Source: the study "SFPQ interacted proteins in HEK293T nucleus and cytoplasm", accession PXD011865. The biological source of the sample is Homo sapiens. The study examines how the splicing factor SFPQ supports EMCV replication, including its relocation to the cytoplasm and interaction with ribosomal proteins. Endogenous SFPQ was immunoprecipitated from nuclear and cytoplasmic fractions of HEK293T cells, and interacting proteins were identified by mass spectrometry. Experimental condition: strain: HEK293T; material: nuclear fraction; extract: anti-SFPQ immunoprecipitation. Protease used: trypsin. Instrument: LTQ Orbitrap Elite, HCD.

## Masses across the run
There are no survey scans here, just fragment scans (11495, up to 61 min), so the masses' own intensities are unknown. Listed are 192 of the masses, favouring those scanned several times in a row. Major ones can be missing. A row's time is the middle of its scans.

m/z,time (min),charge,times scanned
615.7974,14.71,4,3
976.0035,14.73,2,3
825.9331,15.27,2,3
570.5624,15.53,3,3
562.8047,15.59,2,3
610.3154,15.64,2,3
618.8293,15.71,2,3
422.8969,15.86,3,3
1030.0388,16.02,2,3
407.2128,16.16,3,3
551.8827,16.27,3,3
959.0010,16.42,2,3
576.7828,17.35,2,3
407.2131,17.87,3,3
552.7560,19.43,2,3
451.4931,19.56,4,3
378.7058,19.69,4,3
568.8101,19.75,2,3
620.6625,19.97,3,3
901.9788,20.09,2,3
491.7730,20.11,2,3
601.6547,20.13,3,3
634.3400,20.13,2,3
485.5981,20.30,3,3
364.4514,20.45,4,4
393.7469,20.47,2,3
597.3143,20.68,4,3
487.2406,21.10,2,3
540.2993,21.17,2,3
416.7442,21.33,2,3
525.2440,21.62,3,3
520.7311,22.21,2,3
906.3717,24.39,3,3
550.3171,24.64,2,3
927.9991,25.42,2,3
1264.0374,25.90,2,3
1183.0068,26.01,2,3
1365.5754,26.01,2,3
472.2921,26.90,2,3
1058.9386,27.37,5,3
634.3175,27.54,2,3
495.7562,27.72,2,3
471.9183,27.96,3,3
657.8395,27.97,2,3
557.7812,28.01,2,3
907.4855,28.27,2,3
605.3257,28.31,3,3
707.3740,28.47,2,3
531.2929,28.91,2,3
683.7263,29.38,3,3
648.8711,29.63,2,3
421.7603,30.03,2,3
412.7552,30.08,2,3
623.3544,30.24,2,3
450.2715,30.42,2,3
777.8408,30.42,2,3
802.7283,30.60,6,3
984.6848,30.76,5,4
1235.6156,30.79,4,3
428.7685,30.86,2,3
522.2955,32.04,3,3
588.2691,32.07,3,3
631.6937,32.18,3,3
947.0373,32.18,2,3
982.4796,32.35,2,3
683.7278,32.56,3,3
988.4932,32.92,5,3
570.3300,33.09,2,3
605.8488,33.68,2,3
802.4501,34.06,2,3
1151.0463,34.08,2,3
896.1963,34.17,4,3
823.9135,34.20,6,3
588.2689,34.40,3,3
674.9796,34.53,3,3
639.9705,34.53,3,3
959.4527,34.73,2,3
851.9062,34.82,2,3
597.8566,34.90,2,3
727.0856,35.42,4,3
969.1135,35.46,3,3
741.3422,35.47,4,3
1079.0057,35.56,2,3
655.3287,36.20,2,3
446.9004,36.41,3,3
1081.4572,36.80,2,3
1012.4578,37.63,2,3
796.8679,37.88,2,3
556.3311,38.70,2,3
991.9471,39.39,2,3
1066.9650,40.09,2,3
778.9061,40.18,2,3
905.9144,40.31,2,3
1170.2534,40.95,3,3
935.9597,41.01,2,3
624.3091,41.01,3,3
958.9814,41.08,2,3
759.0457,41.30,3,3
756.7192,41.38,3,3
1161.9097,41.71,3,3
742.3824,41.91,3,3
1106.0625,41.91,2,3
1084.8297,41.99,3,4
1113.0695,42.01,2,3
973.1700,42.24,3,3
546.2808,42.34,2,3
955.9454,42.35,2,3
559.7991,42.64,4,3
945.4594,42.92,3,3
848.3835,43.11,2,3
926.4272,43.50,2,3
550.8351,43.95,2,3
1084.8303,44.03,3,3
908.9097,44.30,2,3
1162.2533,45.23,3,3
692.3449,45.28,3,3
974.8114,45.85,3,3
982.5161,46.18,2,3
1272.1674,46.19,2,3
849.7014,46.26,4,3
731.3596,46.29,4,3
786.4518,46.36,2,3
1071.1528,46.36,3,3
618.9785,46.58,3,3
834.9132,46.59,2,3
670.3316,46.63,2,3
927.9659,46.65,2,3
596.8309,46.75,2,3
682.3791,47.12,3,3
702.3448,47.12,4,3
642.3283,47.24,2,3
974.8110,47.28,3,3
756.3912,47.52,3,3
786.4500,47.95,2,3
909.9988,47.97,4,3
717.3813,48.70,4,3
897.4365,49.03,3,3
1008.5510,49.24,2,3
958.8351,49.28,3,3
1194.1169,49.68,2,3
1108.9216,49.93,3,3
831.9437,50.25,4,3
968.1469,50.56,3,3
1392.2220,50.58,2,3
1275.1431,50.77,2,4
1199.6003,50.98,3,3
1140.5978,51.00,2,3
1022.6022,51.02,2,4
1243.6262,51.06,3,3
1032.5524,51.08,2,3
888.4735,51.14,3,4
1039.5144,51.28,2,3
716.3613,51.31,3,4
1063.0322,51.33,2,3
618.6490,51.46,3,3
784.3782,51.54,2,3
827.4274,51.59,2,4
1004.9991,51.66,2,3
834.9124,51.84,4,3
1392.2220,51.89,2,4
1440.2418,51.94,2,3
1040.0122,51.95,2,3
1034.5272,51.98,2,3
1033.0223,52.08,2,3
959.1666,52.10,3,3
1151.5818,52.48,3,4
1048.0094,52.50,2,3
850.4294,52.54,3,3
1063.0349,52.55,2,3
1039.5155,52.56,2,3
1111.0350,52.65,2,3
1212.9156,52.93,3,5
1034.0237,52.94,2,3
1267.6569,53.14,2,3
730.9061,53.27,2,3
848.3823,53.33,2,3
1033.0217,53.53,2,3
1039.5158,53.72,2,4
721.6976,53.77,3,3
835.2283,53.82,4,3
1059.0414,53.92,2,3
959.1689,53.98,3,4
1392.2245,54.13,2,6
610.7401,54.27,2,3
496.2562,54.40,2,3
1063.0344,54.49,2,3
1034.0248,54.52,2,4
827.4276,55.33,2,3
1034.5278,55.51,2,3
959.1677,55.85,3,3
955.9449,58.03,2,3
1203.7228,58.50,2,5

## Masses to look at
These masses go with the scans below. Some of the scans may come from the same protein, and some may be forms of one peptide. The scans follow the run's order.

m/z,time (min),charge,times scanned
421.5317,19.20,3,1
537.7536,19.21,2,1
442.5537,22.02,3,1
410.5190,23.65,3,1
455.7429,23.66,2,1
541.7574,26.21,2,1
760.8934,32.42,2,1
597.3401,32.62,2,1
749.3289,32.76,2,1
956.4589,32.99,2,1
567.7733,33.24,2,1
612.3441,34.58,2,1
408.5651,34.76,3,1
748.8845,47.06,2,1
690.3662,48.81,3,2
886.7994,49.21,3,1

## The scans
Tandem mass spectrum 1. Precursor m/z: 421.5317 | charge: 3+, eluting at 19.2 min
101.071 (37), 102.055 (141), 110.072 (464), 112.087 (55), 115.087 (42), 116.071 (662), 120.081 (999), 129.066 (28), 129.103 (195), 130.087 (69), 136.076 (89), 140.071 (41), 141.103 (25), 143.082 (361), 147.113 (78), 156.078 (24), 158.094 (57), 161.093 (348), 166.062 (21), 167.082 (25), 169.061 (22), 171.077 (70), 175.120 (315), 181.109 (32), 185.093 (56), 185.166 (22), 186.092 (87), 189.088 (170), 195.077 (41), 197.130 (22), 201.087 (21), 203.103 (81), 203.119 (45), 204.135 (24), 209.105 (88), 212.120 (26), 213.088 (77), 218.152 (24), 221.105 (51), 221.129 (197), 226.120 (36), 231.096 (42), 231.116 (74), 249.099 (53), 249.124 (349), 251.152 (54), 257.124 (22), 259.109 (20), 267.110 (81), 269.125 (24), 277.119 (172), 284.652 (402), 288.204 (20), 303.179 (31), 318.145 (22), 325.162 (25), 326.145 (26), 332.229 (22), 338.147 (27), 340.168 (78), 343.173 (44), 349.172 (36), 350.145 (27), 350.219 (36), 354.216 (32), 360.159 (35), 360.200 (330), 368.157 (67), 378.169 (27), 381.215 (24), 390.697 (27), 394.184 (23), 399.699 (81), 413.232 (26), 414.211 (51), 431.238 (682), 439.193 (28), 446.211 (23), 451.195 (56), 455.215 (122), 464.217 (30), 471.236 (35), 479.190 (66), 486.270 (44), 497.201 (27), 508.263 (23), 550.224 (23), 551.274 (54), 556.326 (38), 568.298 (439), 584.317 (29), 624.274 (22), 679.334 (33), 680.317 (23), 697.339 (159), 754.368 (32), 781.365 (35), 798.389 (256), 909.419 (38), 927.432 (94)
Proposed peptide: STFETEHAGQR (99%)
From: YLP motif-containing protein 1 (YLPM1, P49750)
Annotated peaks: Q immonium = 101.071, E immonium = 102.055, H immonium = 110.072, R-NH3 immonium = 112.087, F immonium = 120.081, int. AG = 129.066, y1-NH3 = 158.094, a2 = 161.093, b2-H2O = 171.077, y1 = 175.120, int. HA-CO = 181.109, b2 = 189.088, int. HA = 209.105, int. TF-CO = 221.129, int. TF-H2O = 231.116, int. EH-H2O = 249.099, int. TF = 249.124, int. AGQ = 257.124, int. FE-H2O = 259.109, int. EH = 267.110, int. FE = 277.119, y5^2+ = 284.652, y2 = 303.179, b3-H2O = 318.145, int. EHA = 338.147, y6-H2O^2+ = 340.168, y3-NH3 = 343.173, y6^2+ = 349.172, int. TEH-H2O = 350.145, int. TFE-H2O = 360.159, y3 = 360.200, int. TEH = 368.157, int. TFE = 378.169, y7-H2O^2+ = 390.697, int. HAGQ = 394.184, y7^2+ = 399.699, y4-NH3 = 414.211, y4 = 431.238, int. TEHA = 439.193, y8-H2O^2+ = 455.215, y8^2+ = 464.217, int. ETEH = 497.201, y5-NH3 = 551.274, y5 = 568.298, y6-H2O = 679.334, y6-NH3 = 680.317, y6 = 697.339, y7-NH3 = 781.365, y7 = 798.389, y8-H2O = 909.419, y8 = 927.432

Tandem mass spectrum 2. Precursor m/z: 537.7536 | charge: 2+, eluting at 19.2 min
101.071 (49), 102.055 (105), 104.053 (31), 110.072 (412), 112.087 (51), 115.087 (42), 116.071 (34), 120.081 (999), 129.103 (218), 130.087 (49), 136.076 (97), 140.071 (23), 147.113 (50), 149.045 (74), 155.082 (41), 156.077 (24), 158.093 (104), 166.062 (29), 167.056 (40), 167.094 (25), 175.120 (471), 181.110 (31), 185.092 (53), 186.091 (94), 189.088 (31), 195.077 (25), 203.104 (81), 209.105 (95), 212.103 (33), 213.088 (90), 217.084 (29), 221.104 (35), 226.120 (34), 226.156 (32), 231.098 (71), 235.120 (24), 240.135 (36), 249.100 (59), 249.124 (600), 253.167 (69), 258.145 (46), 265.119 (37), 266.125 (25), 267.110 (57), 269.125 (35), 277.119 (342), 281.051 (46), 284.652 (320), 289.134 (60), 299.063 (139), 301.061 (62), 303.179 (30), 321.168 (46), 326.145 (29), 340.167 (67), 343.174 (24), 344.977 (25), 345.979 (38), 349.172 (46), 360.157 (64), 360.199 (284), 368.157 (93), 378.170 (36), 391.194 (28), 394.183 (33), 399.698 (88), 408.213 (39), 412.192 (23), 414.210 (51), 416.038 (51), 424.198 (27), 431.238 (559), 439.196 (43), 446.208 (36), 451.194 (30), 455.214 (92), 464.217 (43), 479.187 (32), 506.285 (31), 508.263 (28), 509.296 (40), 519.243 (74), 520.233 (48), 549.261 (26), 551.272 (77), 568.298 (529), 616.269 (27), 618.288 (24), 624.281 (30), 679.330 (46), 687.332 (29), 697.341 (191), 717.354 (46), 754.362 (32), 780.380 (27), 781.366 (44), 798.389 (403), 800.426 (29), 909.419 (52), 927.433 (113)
Relative to scan 1, this peptide measures about 188.08 Da lighter. Recurring here: that scan's y5, y5^2+, y6, y6^2+, y7, y7^2+, y8 and y8^2+.
Proposed peptide: FETEHAGQR (99%)
From: YLP motif-containing protein 1 (YLPM1, P49750)
Annotated peaks: Q immonium = 101.071, E immonium = 102.055, H immonium = 110.072, R-NH3 immonium = 112.087, F immonium = 120.081, y1-NH3 = 158.093, y1 = 175.120, int. HA-CO = 181.110, int. ET-CO = 203.104, int. HA = 209.105, int. ET-H2O = 213.088, int. ET = 231.098, int. EH-H2O = 249.100, a2 = 249.124, int. HAG = 266.125, int. EH = 267.110, b2 = 277.119, y5^2+ = 284.652, y2 = 303.179, y6-H2O^2+ = 340.167, y3-NH3 = 343.174, y6^2+ = 349.172, b3-H2O = 360.157, y3 = 360.199, int. TEH = 368.157, b3 = 378.170, int. HAGQ = 394.183, y7^2+ = 399.698, y4-NH3 = 414.210, y4 = 431.238, int. TEHA = 439.196, y8-H2O^2+ = 455.214, y8^2+ = 464.217, y5-NH3 = 551.272, y5 = 568.298, y6-H2O = 679.330, y6 = 697.341, y7-H2O = 780.380, y7-NH3 = 781.366, y7 = 798.389, y8-H2O = 909.419, y8 = 927.433

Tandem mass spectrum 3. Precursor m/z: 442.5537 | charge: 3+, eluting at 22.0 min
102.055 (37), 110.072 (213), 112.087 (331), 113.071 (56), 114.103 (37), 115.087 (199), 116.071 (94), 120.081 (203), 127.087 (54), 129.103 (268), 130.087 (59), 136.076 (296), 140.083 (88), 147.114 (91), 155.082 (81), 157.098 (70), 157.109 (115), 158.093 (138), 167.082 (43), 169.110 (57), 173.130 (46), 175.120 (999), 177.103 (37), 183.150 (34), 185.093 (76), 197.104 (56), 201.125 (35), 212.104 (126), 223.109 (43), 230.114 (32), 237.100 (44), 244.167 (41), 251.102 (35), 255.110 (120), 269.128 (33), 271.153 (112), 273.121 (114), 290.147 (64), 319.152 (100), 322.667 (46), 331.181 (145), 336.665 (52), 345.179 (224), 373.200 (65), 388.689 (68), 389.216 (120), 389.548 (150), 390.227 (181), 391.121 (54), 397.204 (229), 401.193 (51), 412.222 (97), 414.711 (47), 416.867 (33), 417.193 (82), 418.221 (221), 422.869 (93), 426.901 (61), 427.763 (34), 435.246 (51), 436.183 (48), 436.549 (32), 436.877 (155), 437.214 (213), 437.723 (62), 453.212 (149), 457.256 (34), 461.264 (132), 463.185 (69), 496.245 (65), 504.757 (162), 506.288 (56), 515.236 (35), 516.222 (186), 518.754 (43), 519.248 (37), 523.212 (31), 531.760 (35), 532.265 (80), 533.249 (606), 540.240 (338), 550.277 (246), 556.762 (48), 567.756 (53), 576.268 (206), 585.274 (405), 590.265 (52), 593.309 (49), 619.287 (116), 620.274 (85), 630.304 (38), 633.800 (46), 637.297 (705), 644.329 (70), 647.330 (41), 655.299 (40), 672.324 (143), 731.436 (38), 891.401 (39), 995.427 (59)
Proposed peptide: RGGFDRPSYDR (99%)
From: YLP motif-containing protein 1 (YLPM1, P49750)
Annotated peaks: R-NH3 immonium = 112.087, F immonium = 120.081, Y immonium = 136.076, int. PS-CO = 157.098, y1-H2O = 157.109, y1-NH3 = 158.093, int. PS-H2O = 167.082, y1 = 175.120, int. PS = 185.093, b2-NH3 = 197.104, int. SY-CO = 223.109, int. SY = 251.102, b3 = 271.153, y2-NH3 = 273.121, y2 = 290.147, y5^2+ = 319.152, b6-NH3^2+ = 336.665, b6^2+ = 345.179, y6-NH3^2+ = 388.689, a4 = 390.227, y6^2+ = 397.204, b4-NH3 = 401.193, b4 = 418.221, y3-NH3 = 436.183, precursor-H2O^3+ = 436.549, precursor-NH3^3+ = 436.877, precursor-NH3^3+ M+1 = 437.214, y3 = 453.212, int. PSYD = 463.185, b5-H2O = 515.236, b5-NH3 = 516.222, b9^2+ = 518.754, y8-H2O^2+ = 519.248, y4-NH3 = 523.212, b5 = 533.249, y4 = 540.240, y9^2+ = 556.762, b10-NH3^2+ = 567.756, b10^2+ = 576.268, y10^2+ = 585.274, y5-H2O = 619.287, y5-NH3 = 620.274, y5 = 637.297, b6-NH3 = 672.324, y7-NH3 = 891.401

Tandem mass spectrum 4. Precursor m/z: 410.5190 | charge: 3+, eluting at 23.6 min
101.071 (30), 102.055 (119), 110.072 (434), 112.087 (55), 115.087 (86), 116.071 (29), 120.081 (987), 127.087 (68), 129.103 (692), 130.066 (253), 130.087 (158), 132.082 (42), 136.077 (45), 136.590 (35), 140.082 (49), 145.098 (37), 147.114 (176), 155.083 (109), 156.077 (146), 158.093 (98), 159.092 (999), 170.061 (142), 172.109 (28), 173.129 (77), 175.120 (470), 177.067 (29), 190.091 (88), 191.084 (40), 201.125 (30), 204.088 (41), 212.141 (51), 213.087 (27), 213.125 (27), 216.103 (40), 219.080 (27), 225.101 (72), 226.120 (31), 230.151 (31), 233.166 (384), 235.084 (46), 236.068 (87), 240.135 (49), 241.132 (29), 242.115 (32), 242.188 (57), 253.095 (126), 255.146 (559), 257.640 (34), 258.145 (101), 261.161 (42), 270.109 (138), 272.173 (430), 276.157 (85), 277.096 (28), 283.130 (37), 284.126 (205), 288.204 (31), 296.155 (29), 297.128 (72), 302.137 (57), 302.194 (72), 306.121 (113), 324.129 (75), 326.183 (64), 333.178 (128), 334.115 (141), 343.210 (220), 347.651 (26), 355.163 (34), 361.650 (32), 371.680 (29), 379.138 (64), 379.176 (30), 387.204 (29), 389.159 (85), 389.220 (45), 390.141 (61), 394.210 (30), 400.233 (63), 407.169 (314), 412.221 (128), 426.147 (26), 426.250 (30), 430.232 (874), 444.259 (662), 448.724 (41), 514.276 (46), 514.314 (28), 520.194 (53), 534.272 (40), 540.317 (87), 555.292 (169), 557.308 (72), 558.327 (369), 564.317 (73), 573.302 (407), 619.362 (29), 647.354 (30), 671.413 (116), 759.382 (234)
Proposed peptide: M(+15.99)ADHWETAPR (99%)
From: YLP motif-containing protein 1 (YLPM1, P49750)
Annotated peaks: E immonium = 102.055, H immonium = 110.072, R-NH3 immonium = 112.087, y2^2+ = 136.590, b2-CH4SO = 155.083, y1-NH3 = 158.093, W immonium = 159.092, y3^2+ = 172.109, y1 = 175.120, a2 = 191.084, b2 = 219.080, y2-NH3 = 255.146, b3-CH4SO = 270.109, y2 = 272.173, int. ETA-H2O = 284.126, int. ETA = 302.137, int. ADH = 324.129, y3-NH3 = 326.183, y3 = 343.210, y6-NH3^2+ = 371.680, b4-CH4SO = 407.169, y4-H2O = 426.250, y4 = 444.259, y7^2+ = 448.724, y5-H2O = 555.292, y5 = 573.302, y6 = 759.382

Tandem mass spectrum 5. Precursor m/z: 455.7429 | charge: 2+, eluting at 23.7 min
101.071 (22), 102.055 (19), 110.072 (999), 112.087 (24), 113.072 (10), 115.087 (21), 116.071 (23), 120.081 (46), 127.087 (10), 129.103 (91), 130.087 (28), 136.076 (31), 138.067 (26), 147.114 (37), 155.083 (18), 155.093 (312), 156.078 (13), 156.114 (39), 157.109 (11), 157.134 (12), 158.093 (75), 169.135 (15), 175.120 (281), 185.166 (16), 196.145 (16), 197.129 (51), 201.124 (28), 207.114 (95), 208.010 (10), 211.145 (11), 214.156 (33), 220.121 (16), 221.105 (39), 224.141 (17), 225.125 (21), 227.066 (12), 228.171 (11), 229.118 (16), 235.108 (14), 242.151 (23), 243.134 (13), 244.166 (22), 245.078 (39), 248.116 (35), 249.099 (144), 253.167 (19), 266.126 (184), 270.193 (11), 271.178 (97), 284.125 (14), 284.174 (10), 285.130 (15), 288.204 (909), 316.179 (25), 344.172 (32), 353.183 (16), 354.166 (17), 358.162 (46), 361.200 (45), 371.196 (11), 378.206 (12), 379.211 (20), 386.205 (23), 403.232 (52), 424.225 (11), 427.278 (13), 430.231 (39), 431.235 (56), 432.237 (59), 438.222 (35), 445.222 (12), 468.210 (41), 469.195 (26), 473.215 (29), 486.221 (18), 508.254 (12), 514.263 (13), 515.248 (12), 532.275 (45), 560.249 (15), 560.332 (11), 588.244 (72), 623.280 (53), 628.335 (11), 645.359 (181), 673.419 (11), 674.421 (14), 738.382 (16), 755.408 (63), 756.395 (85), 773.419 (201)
Proposed peptide: HQLEDLR (99%)
From: RNA-binding protein 12B (RBM12B, Q8IXT5)
Annotated peaks: Q immonium = 101.071, E immonium = 102.055, H immonium = 110.072, R-NH3 immonium = 112.087, y1-H2O = 157.109, y1-NH3 = 158.093, y1 = 175.120, int. DL-CO = 201.124, int. QL-CO = 214.156, int. LE-H2O = 225.125, int. ED-H2O = 227.066, int. DL = 229.118, int. QL = 242.151, int. LE = 243.134, int. ED = 245.078, b2-H2O = 248.116, b2-NH3 = 249.099, b2 = 266.126, y2-H2O = 270.193, y2-NH3 = 271.178, y2 = 288.204, int. QLE-H2O = 353.183, int. LED = 358.162, b3-H2O = 361.200, int. QLE = 371.196, y6-H2O^2+ = 378.206, b3 = 379.211, y3-NH3 = 386.205, y3 = 403.232, int. QLED = 486.221, b4 = 508.254, y4-H2O = 514.263, y4-NH3 = 515.248, y4 = 532.275, b5 = 623.280, y5-NH3 = 628.335, y5 = 645.359, y6-H2O = 755.408, y6-NH3 = 756.395, y6 = 773.419

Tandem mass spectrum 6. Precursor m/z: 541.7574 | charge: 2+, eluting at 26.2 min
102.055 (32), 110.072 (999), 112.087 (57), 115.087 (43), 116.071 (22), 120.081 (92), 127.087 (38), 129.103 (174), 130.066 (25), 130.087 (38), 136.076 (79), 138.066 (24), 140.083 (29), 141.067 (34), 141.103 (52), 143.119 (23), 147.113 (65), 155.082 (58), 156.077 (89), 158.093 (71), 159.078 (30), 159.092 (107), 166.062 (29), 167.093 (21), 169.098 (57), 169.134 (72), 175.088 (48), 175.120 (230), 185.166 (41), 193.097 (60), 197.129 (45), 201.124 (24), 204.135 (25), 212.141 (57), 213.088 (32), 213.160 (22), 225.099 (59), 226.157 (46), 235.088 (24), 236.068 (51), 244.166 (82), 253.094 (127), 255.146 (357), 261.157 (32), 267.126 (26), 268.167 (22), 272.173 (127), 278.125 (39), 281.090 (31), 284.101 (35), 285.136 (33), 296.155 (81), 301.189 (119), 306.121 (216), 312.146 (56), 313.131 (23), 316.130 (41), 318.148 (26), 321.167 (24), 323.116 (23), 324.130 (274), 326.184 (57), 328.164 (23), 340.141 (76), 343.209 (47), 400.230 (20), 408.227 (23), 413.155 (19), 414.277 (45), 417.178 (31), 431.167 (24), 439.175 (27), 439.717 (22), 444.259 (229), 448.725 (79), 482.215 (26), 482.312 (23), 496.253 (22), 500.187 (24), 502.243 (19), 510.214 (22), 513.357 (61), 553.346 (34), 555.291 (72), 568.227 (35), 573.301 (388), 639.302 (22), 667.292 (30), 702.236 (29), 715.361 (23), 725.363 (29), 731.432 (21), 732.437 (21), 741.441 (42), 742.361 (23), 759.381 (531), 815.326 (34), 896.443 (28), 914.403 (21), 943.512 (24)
Compared with scan 4, this peptide measures about 147.03 Da lighter. Shared peaks include scan 4's y1, y2, y3, y4, y5, y6 and y7^2+.
Proposed peptide: ADHWETAPR (99%)
From: YLP motif-containing protein 1 (YLPM1, P49750)
Annotated peaks: E immonium = 102.055, H immonium = 110.072, R-NH3 immonium = 112.087, int. AP-CO = 141.103, y1-NH3 = 158.093, a2 = 159.078, W immonium = 159.092, int. AP = 169.098, y1 = 175.120, int. DH-CO = 225.099, int. DH = 253.094, y2-NH3 = 255.146, y2 = 272.173, b3-H2O = 306.121, int. WE = 316.130, b3 = 324.130, y3-NH3 = 326.184, y3 = 343.209, int. WET = 417.178, int. DHW = 439.175, y7-H2O^2+ = 439.717, y4 = 444.259, y7^2+ = 448.725, a4 = 482.215, b4 = 510.214, y5-H2O = 555.291, y5 = 573.301, y6-NH3 = 742.361, y6 = 759.381, y7 = 896.443

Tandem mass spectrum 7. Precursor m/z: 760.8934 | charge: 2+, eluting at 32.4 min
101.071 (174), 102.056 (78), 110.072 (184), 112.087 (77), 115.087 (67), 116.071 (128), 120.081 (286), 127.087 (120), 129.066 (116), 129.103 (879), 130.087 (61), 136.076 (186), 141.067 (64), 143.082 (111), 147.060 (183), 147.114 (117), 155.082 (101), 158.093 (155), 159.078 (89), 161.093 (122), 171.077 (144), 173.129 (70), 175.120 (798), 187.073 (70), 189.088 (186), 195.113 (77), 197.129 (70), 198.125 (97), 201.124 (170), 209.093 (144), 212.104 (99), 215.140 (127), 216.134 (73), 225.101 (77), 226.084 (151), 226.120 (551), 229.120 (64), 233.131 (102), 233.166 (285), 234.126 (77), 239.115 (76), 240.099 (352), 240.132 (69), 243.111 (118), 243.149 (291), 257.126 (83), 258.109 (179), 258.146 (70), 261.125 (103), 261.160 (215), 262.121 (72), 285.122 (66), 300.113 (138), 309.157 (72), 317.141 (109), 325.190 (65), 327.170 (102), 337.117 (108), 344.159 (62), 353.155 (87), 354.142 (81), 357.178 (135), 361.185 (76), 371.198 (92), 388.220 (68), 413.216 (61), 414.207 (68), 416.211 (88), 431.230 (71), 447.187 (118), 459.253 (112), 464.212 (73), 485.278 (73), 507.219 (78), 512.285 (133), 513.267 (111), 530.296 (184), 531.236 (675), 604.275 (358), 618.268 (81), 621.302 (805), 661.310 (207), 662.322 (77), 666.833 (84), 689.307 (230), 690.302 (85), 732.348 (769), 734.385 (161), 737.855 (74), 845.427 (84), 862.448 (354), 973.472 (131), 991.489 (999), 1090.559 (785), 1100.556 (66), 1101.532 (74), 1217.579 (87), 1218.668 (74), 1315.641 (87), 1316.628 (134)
Proposed peptide: STNKVEQIPYGER (99%)
From: YLP motif-containing protein 1 (YLPM1, P49750)
Annotated peaks: Q immonium = 101.071, E immonium = 102.056, R-NH3 immonium = 112.087, Y immonium = 136.076, y1-NH3 = 158.093, a2 = 161.093, b2-H2O = 171.077, y1 = 175.120, b2 = 189.088, b3-H2O = 285.122, y3-NH3 = 344.159, int. VEQ = 357.178, y3 = 361.185, int. EQI = 371.198, b4-H2O = 413.216, b4 = 431.230, int. PYGE = 447.187, int. KVEQ = 485.278, y4-NH3 = 507.219, b5-H2O = 512.285, b5-NH3 = 513.267, b5 = 530.296, y5-NH3 = 604.275, y5 = 621.302, y6 = 734.385, y7-NH3 = 845.427, y7 = 862.448, y8-H2O = 973.472, y8 = 991.489, y9 = 1090.559

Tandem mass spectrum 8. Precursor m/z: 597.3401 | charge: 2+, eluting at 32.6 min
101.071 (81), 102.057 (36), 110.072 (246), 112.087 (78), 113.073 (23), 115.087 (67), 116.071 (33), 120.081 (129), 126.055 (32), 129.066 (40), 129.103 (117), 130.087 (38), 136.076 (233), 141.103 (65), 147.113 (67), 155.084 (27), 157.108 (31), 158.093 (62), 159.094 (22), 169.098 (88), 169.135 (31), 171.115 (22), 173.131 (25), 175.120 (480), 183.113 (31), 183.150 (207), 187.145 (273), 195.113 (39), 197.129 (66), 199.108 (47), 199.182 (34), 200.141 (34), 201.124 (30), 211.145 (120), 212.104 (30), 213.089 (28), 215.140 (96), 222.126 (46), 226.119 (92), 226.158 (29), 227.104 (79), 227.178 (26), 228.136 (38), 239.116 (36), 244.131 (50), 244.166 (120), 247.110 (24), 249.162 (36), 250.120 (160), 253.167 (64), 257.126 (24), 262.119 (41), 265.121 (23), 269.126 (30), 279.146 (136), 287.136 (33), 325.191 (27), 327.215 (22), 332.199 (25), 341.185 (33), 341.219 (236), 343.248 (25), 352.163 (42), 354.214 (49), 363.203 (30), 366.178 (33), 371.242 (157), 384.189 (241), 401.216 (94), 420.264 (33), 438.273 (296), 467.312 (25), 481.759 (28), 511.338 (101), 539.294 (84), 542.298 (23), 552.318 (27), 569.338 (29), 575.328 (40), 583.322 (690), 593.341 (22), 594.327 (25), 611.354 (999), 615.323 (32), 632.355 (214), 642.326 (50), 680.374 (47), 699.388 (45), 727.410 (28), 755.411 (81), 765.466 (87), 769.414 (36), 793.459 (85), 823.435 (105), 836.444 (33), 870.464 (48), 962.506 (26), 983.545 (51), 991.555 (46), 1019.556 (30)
Proposed peptide: TLRPDPLPER (99%)
From: YLP motif-containing protein 1 (YLPM1, P49750)
Annotated peaks: E immonium = 102.057, R-NH3 immonium = 112.087, y1-H2O = 157.108, y1-NH3 = 158.093, y1 = 175.120, int. PL-CO = 183.150, a2 = 187.145, b2-H2O = 197.129, int. PE-CO = 199.108, int. PL = 211.145, int. PD = 213.089, b2 = 215.140, int. PE = 227.104, y2-NH3 = 287.136, a3 = 343.248, b3-NH3 = 354.214, b3 = 371.242, y3-NH3 = 384.189, y3 = 401.216, y8-NH3^2+ = 481.759, b5 = 583.322, y5-H2O = 593.341, y5-NH3 = 594.327, y5 = 611.354, b6 = 680.374, a7 = 765.466, b7 = 793.459, y7 = 823.435, y8-NH3 = 962.506, a9 = 991.555, b9 = 1019.556

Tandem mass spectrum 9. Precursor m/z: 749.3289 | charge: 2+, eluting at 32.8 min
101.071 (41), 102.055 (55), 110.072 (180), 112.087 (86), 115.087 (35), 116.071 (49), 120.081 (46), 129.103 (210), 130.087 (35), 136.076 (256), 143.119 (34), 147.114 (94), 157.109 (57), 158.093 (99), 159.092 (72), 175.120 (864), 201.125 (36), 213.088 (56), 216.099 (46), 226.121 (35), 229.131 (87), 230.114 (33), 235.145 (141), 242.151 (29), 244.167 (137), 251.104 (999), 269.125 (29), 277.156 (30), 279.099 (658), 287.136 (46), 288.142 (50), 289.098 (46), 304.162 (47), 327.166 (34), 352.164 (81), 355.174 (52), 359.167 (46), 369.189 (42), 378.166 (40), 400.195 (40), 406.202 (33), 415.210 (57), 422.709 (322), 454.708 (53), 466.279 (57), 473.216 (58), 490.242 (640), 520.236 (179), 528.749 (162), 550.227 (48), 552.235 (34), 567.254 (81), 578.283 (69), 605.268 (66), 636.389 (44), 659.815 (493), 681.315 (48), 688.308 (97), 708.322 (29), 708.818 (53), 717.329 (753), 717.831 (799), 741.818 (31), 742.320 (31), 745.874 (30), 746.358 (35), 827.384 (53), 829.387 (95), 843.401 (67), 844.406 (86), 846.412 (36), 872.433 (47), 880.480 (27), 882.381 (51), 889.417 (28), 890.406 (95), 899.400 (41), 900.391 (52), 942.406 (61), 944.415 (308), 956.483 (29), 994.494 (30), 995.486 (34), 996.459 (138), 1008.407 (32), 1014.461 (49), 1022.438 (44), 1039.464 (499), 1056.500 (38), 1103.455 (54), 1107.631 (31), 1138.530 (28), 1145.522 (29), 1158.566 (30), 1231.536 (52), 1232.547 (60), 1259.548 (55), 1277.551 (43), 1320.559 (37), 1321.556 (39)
Proposed peptide: DYVPDRM(+15.99)DWER (99%)
From: YLP motif-containing protein 1 (YLPM1, P49750)
Annotated peaks: E immonium = 102.055, R-NH3 immonium = 112.087, Y immonium = 136.076, y1-H2O = 157.109, y1-NH3 = 158.093, W immonium = 159.092, y1 = 175.120, a2 = 251.104, b2 = 279.099, y2-NH3 = 287.136, y2 = 304.162, int. PDR = 369.189, b3 = 378.166, y6-CH4SO^2+ = 422.709, y6^2+ = 454.708, y3-NH3 = 473.216, y3 = 490.242, y8-NH3^2+ = 552.235, y4 = 605.268, y5-CH4SO = 688.308, precursor-CH4SO^2+ = 717.329, precursor-CH4SO^2+ M+1 = 717.831, b6 = 746.358, b7-CH4SO = 829.387, y6-CH4SO = 844.406, y6-H2O = 890.406, b8-CH4SO = 944.415, b8 = 1008.407, y8-NH3 = 1103.455

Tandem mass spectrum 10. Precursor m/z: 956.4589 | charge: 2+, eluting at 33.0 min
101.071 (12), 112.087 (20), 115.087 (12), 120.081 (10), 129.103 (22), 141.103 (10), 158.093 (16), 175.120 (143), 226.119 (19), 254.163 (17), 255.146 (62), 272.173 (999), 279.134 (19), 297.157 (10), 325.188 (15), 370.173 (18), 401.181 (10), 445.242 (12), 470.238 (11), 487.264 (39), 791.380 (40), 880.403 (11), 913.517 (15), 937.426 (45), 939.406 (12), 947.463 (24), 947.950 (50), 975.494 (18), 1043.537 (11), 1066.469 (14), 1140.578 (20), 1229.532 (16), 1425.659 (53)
Proposed peptide: KSDRPVYEGPSMFGGER (90%)
From: YLP motif-containing protein 1 (YLPM1, P49750)
Annotated peaks: R-NH3 immonium = 112.087, F immonium = 120.081, y1-NH3 = 158.093, y1 = 175.120, y4-NH3 = 401.181, b4-NH3 = 470.238, b4 = 487.264, y14^2+ = 791.380, y8 = 880.403, y9 = 937.426, precursor-NH3^2+ = 947.950, b8 = 975.494, y10 = 1066.469, y11 = 1229.532, y13 = 1425.659

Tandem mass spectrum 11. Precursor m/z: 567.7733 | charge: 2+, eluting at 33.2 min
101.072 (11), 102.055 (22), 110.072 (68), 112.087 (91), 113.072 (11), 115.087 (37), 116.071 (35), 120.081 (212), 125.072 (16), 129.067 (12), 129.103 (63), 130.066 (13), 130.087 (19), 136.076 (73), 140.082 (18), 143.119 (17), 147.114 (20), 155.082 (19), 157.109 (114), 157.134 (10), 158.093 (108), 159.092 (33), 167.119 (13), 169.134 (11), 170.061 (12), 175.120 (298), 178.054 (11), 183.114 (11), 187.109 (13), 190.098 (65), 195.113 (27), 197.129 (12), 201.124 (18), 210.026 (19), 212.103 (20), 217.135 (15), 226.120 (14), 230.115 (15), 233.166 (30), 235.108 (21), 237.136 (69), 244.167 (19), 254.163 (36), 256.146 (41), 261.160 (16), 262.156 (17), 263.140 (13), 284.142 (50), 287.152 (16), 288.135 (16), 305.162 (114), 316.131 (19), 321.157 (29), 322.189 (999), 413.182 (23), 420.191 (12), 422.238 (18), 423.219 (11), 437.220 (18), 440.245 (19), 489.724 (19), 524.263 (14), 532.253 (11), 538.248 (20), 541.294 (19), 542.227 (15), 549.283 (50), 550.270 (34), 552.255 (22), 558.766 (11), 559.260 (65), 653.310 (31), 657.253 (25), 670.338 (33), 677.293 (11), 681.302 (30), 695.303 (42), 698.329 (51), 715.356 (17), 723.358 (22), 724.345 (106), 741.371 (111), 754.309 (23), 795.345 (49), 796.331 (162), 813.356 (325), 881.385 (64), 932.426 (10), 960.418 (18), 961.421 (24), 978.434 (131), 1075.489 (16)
Proposed peptide: RPWEEDFR (99%)
From: RNA-binding protein 12B (RBM12B, Q8IXT5)
Annotated peaks: E immonium = 102.055, R-NH3 immonium = 112.087, F immonium = 120.081, y1-H2O = 157.109, y1-NH3 = 158.093, W immonium = 159.092, y1 = 175.120, b2-NH3 = 237.136, b2 = 254.163, int. PW-CO = 256.146, int. PW = 284.142, int. WE-CO = 288.135, y2-NH3 = 305.162, int. WE = 316.131, y2 = 322.189, int. PWE = 413.182, y3-NH3 = 420.191, b3-H2O = 422.238, b3-NH3 = 423.219, y3 = 437.220, b3 = 440.245, y7^2+ = 489.724, int. PWEE = 542.227, b4-NH3 = 552.255, precursor-H2O^2+ = 558.766, precursor-NH3^2+ = 559.260, int. PWEED = 657.253, a5 = 670.338, y5-H2O = 677.293, b5-NH3 = 681.302, y5 = 695.303, b5 = 698.329, b6-H2O = 795.345, b6-NH3 = 796.331, b6 = 813.356, y6 = 881.385, a7 = 932.426, b7 = 960.418, y7-NH3 = 961.421, y7 = 978.434

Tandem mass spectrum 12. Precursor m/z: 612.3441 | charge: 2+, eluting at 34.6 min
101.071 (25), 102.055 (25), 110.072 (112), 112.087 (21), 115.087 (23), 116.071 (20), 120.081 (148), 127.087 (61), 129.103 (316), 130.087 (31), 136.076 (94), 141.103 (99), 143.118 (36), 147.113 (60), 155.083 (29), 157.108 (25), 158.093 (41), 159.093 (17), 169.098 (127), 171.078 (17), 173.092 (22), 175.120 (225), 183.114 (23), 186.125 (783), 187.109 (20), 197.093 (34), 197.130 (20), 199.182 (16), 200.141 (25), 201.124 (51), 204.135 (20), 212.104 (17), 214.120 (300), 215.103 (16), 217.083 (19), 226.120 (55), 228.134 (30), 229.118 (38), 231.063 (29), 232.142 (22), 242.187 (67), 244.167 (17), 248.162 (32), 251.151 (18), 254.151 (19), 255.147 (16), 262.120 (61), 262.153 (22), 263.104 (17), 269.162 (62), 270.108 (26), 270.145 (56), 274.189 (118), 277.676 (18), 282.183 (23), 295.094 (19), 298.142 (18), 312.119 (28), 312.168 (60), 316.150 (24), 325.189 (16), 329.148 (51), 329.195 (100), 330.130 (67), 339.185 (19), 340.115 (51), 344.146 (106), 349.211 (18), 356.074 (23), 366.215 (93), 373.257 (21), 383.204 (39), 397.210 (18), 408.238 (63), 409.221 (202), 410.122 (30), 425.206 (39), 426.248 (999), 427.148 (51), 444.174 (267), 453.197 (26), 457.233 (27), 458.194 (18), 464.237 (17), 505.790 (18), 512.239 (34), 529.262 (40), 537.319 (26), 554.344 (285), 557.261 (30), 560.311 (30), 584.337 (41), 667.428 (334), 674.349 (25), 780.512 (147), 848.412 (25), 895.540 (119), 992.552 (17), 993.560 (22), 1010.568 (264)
Proposed peptide: NVDDILKPPGR (99%)
From: YLP motif-containing protein 1 (YLPM1, P49750)
Annotated peaks: R-NH3 immonium = 112.087, int. PG-CO = 127.087, int. PG = 155.083, y1-H2O = 157.108, y1-NH3 = 158.093, y1 = 175.120, a2 = 186.125, int. VD-CO = 187.109, b2-NH3 = 197.093, int. DI-CO = 201.124, b2 = 214.120, int. VD = 215.103, int. DI = 229.118, int. DD = 231.063, y2 = 232.142, int. LK = 242.187, y5-NH3^2+ = 269.162, y5^2+ = 277.676, b3-NH3 = 312.119, y3-NH3 = 312.168, b3 = 329.148, y3 = 329.195, int. VDD = 330.130, int. DDI = 344.146, y4-H2O = 408.238, y4-NH3 = 409.221, y4 = 426.248, b4-NH3 = 427.148, b4 = 444.174, int. DDIL = 457.233, y9^2+ = 505.790, a5 = 529.262, y5-NH3 = 537.319, y5 = 554.344, b5 = 557.261, y6 = 667.428, y7 = 780.512, y8 = 895.540, b9 = 992.552, y9 = 1010.568

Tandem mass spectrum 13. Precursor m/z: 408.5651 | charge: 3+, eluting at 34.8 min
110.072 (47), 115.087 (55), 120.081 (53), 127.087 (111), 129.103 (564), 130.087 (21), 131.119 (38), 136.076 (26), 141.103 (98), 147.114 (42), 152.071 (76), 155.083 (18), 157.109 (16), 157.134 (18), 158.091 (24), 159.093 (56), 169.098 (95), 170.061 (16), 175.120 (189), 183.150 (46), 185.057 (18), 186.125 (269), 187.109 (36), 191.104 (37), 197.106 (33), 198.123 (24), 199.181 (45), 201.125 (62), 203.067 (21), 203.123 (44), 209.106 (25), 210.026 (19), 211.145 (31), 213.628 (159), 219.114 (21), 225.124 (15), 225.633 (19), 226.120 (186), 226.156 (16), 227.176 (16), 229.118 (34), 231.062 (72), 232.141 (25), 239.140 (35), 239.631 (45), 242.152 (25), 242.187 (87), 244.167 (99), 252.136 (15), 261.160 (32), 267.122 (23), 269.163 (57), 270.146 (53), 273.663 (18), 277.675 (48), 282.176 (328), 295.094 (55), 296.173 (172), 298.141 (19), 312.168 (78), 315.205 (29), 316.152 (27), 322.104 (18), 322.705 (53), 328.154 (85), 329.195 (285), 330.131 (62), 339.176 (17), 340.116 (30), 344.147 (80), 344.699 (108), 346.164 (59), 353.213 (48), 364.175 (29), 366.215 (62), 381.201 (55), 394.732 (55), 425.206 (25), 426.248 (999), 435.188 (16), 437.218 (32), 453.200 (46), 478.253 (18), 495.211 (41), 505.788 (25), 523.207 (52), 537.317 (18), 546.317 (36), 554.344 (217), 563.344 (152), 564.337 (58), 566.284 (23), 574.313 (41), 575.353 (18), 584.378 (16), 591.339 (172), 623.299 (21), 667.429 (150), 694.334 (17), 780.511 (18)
The same neutral mass as scan 12, at another charge and at about the same time. Recurring here: that scan's y2, y3, y4, y5, y5^2+, y6, y7 and y9^2+.
Proposed peptide: NVDDILKPPGR (99%)
From: YLP motif-containing protein 1 (YLPM1, P49750)
Annotated peaks: y1-H2O = 157.109, y1-NH3 = 158.091, y1 = 175.120, a2 = 186.125, y4^2+ = 213.628, y2 = 232.141, int. PPG = 252.136, y5-NH3^2+ = 269.163, y5^2+ = 277.675, y3-NH3 = 312.168, y3 = 329.195, int. VDD = 330.131, int. DDI = 344.147, y4 = 426.248, y9^2+ = 505.788, y5-NH3 = 537.317, y10-H2O^2+ = 546.317, y5 = 554.344, y6 = 667.429, y7 = 780.511

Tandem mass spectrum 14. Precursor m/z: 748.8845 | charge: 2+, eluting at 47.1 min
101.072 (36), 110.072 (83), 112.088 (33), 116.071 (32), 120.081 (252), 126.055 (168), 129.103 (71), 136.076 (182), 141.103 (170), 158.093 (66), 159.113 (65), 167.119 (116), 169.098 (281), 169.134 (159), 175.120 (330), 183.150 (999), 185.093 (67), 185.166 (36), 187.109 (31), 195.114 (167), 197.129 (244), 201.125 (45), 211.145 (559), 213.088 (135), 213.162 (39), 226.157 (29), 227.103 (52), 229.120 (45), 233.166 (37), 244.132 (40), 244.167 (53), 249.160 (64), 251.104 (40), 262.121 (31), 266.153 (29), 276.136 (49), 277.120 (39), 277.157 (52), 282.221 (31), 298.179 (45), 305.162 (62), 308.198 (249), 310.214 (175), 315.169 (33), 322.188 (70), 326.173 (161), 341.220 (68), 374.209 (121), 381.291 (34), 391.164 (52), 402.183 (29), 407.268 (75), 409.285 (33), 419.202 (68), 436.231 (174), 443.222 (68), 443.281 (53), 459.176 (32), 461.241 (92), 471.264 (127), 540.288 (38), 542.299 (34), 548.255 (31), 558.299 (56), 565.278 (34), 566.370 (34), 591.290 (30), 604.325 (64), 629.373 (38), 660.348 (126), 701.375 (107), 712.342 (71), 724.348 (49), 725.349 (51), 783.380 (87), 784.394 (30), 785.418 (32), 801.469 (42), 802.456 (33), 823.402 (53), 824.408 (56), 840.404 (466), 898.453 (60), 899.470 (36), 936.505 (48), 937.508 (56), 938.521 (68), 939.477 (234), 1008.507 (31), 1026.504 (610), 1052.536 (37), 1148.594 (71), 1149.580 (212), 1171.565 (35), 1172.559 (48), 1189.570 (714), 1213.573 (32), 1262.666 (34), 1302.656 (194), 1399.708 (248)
Proposed peptide: PPIYSVGAFENFR (99%)
From: RNA-binding protein 12B (RBM12B, Q8IXT5)
Annotated peaks: R-NH3 immonium = 112.088, F immonium = 120.081, Y immonium = 136.076, y1-NH3 = 158.093, int. SV-CO = 159.113, a2 = 167.119, int. SV-H2O = 169.098, y1 = 175.120, int. PI-CO = 183.150, int. SV = 187.109, b2 = 195.114, int. PI = 211.145, int. SVG = 244.132, int. IY-CO = 249.160, int. YS = 251.104, int. NF = 262.121, int. GAF = 276.136, int. FE = 277.120, int. IY = 277.157, y2-NH3 = 305.162, b3 = 308.198, int. SVGA = 315.169, y2 = 322.188, int. PIY = 374.209, int. FEN = 391.164, y3-NH3 = 419.202, y3 = 436.231, y8-H2O^2+ = 461.241, b4 = 471.264, b5-H2O = 540.288, y4-NH3 = 548.255, b5 = 558.299, y4 = 565.278, y5 = 712.342, y6 = 783.380, b8 = 785.418, y7 = 840.404, y8 = 939.477, y9-H2O = 1008.507, y9 = 1026.504, y10-H2O = 1171.565, y10-NH3 = 1172.559, y10 = 1189.570, y11 = 1302.656, y12 = 1399.708

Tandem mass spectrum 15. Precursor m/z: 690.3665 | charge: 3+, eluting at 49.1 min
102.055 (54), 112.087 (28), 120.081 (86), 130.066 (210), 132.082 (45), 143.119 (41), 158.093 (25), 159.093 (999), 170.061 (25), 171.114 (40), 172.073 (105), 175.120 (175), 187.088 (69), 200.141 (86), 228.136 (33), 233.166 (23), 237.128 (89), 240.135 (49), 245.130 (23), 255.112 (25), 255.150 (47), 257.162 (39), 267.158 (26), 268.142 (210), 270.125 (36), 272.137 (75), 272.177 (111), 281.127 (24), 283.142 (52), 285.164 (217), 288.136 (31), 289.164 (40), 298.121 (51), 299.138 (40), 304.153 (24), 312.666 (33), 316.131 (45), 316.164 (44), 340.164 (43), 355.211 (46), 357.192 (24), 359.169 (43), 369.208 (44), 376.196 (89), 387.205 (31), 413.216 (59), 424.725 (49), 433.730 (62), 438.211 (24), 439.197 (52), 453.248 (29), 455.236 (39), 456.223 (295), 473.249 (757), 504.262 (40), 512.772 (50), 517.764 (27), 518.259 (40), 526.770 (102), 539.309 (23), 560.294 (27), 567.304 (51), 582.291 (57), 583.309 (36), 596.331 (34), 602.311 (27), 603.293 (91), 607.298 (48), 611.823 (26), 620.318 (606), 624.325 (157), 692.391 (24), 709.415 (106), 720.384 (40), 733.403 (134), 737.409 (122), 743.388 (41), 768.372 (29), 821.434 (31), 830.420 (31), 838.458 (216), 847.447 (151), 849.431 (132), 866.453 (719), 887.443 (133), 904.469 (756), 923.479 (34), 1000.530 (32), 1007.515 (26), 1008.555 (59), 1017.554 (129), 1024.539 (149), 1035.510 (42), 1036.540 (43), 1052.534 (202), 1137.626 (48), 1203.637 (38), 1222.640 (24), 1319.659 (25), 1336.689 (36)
Proposed peptide: no peptide assigned

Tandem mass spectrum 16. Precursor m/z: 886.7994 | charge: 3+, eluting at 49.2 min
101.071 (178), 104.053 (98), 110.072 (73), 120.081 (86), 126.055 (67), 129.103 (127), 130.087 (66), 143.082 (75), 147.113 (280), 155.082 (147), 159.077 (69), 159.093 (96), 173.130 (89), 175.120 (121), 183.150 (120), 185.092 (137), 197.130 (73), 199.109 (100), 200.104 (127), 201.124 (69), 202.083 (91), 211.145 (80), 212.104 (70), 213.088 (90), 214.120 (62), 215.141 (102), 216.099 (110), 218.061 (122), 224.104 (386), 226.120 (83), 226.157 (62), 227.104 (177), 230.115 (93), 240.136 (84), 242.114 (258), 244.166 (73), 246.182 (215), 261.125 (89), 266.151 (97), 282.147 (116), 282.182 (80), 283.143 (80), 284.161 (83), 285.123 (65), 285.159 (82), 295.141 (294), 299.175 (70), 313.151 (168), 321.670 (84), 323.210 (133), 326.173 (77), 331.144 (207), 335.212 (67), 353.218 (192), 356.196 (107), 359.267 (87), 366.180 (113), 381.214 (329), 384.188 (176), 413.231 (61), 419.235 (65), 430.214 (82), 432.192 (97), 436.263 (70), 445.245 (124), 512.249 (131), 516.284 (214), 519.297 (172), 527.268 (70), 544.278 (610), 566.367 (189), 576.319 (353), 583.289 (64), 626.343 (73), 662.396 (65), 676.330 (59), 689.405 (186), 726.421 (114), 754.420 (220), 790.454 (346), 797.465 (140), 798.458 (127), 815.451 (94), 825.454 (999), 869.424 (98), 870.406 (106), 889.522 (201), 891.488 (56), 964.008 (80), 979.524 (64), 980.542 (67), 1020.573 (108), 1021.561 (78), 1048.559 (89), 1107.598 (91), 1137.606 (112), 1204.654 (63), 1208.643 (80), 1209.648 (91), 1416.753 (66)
Proposed peptide: PPSVYPLAPGSAAQTNSMVTLGC(+57.02)LVK (99%)
Annotated peaks: Q immonium = 101.071, M immonium = 104.053, y1-H2O = 129.103, y1-NH3 = 130.087, y1 = 147.113, int. SAA-H2O = 212.104, int. GSA = 216.099, int. PGS-H2O = 224.104, int. APG = 226.120, int. SAA = 230.115, int. PGS = 242.114, y2 = 246.182, int. PSV-H2O = 266.151, b3 = 282.147, int. PLA = 282.182, int. PSV = 284.161, int. APGS = 313.151, int. LGC(+57.02) = 331.144, a4 = 353.218, y3 = 359.267, b4 = 381.214, int. PGSAA = 384.188, int. GC(+57.02)LV = 430.214, int. NSMV = 432.192, y8-H2O^2+ = 436.263, int. YPLA = 445.245, int. PGSAAQ = 512.249, a5 = 516.284, y4 = 519.297, b5 = 544.278, y5 = 576.319, y6 = 689.405, a7 = 726.421, b7 = 754.420, y7 = 790.454, a8 = 797.465, b8 = 825.454, y8 = 889.522, b10 = 979.524, y9 = 1020.573, b11-H2O = 1048.559, y10 = 1107.598, b12 = 1137.606, b13 = 1208.643, b13 M+1 = 1209.648

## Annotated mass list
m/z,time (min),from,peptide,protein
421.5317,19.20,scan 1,STFETEHAGQR,YLPM1
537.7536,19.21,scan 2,FETEHAGQR,YLPM1
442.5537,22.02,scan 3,RGGFDRPSYDR,YLPM1
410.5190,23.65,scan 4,M(+15.99)ADHWETAPR,YLPM1
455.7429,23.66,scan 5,HQLEDLR,RBM12B
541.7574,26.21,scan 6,ADHWETAPR,YLPM1
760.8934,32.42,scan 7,STNKVEQIPYGER,YLPM1
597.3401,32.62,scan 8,TLRPDPLPER,YLPM1
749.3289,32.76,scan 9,DYVPDRM(+15.99)DWER,YLPM1
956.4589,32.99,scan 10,KSDRPVYEGPSMFGGER,YLPM1
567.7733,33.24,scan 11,RPWEEDFR,RBM12B
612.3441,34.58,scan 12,NVDDILKPPGR,YLPM1
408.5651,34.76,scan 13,NVDDILKPPGR,YLPM1
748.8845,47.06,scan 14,PPIYSVGAFENFR,RBM12B
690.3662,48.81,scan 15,unassigned,-
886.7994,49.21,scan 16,PPSVYPLAPGSAAQTNSMVTLGC(+57.02)LVK,-

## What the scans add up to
- Scans 1, 2, 3, 4, 6, 7, 8, 9, 10, 12 and 13: 10 peptides of YLP motif-containing protein 1 (YLPM1, P49750). These scans cover residues 1388-1398, 1649-1661, 1663-1683, 1758-1785, 1818-1828 and 1983-1992 of its 2146 residues.
- Scans 5, 11 and 14: 3 peptides of RNA-binding protein 12B (RBM12B, Q8IXT5). These scans cover residues 516-535 and 597-604 of its 1001 residues.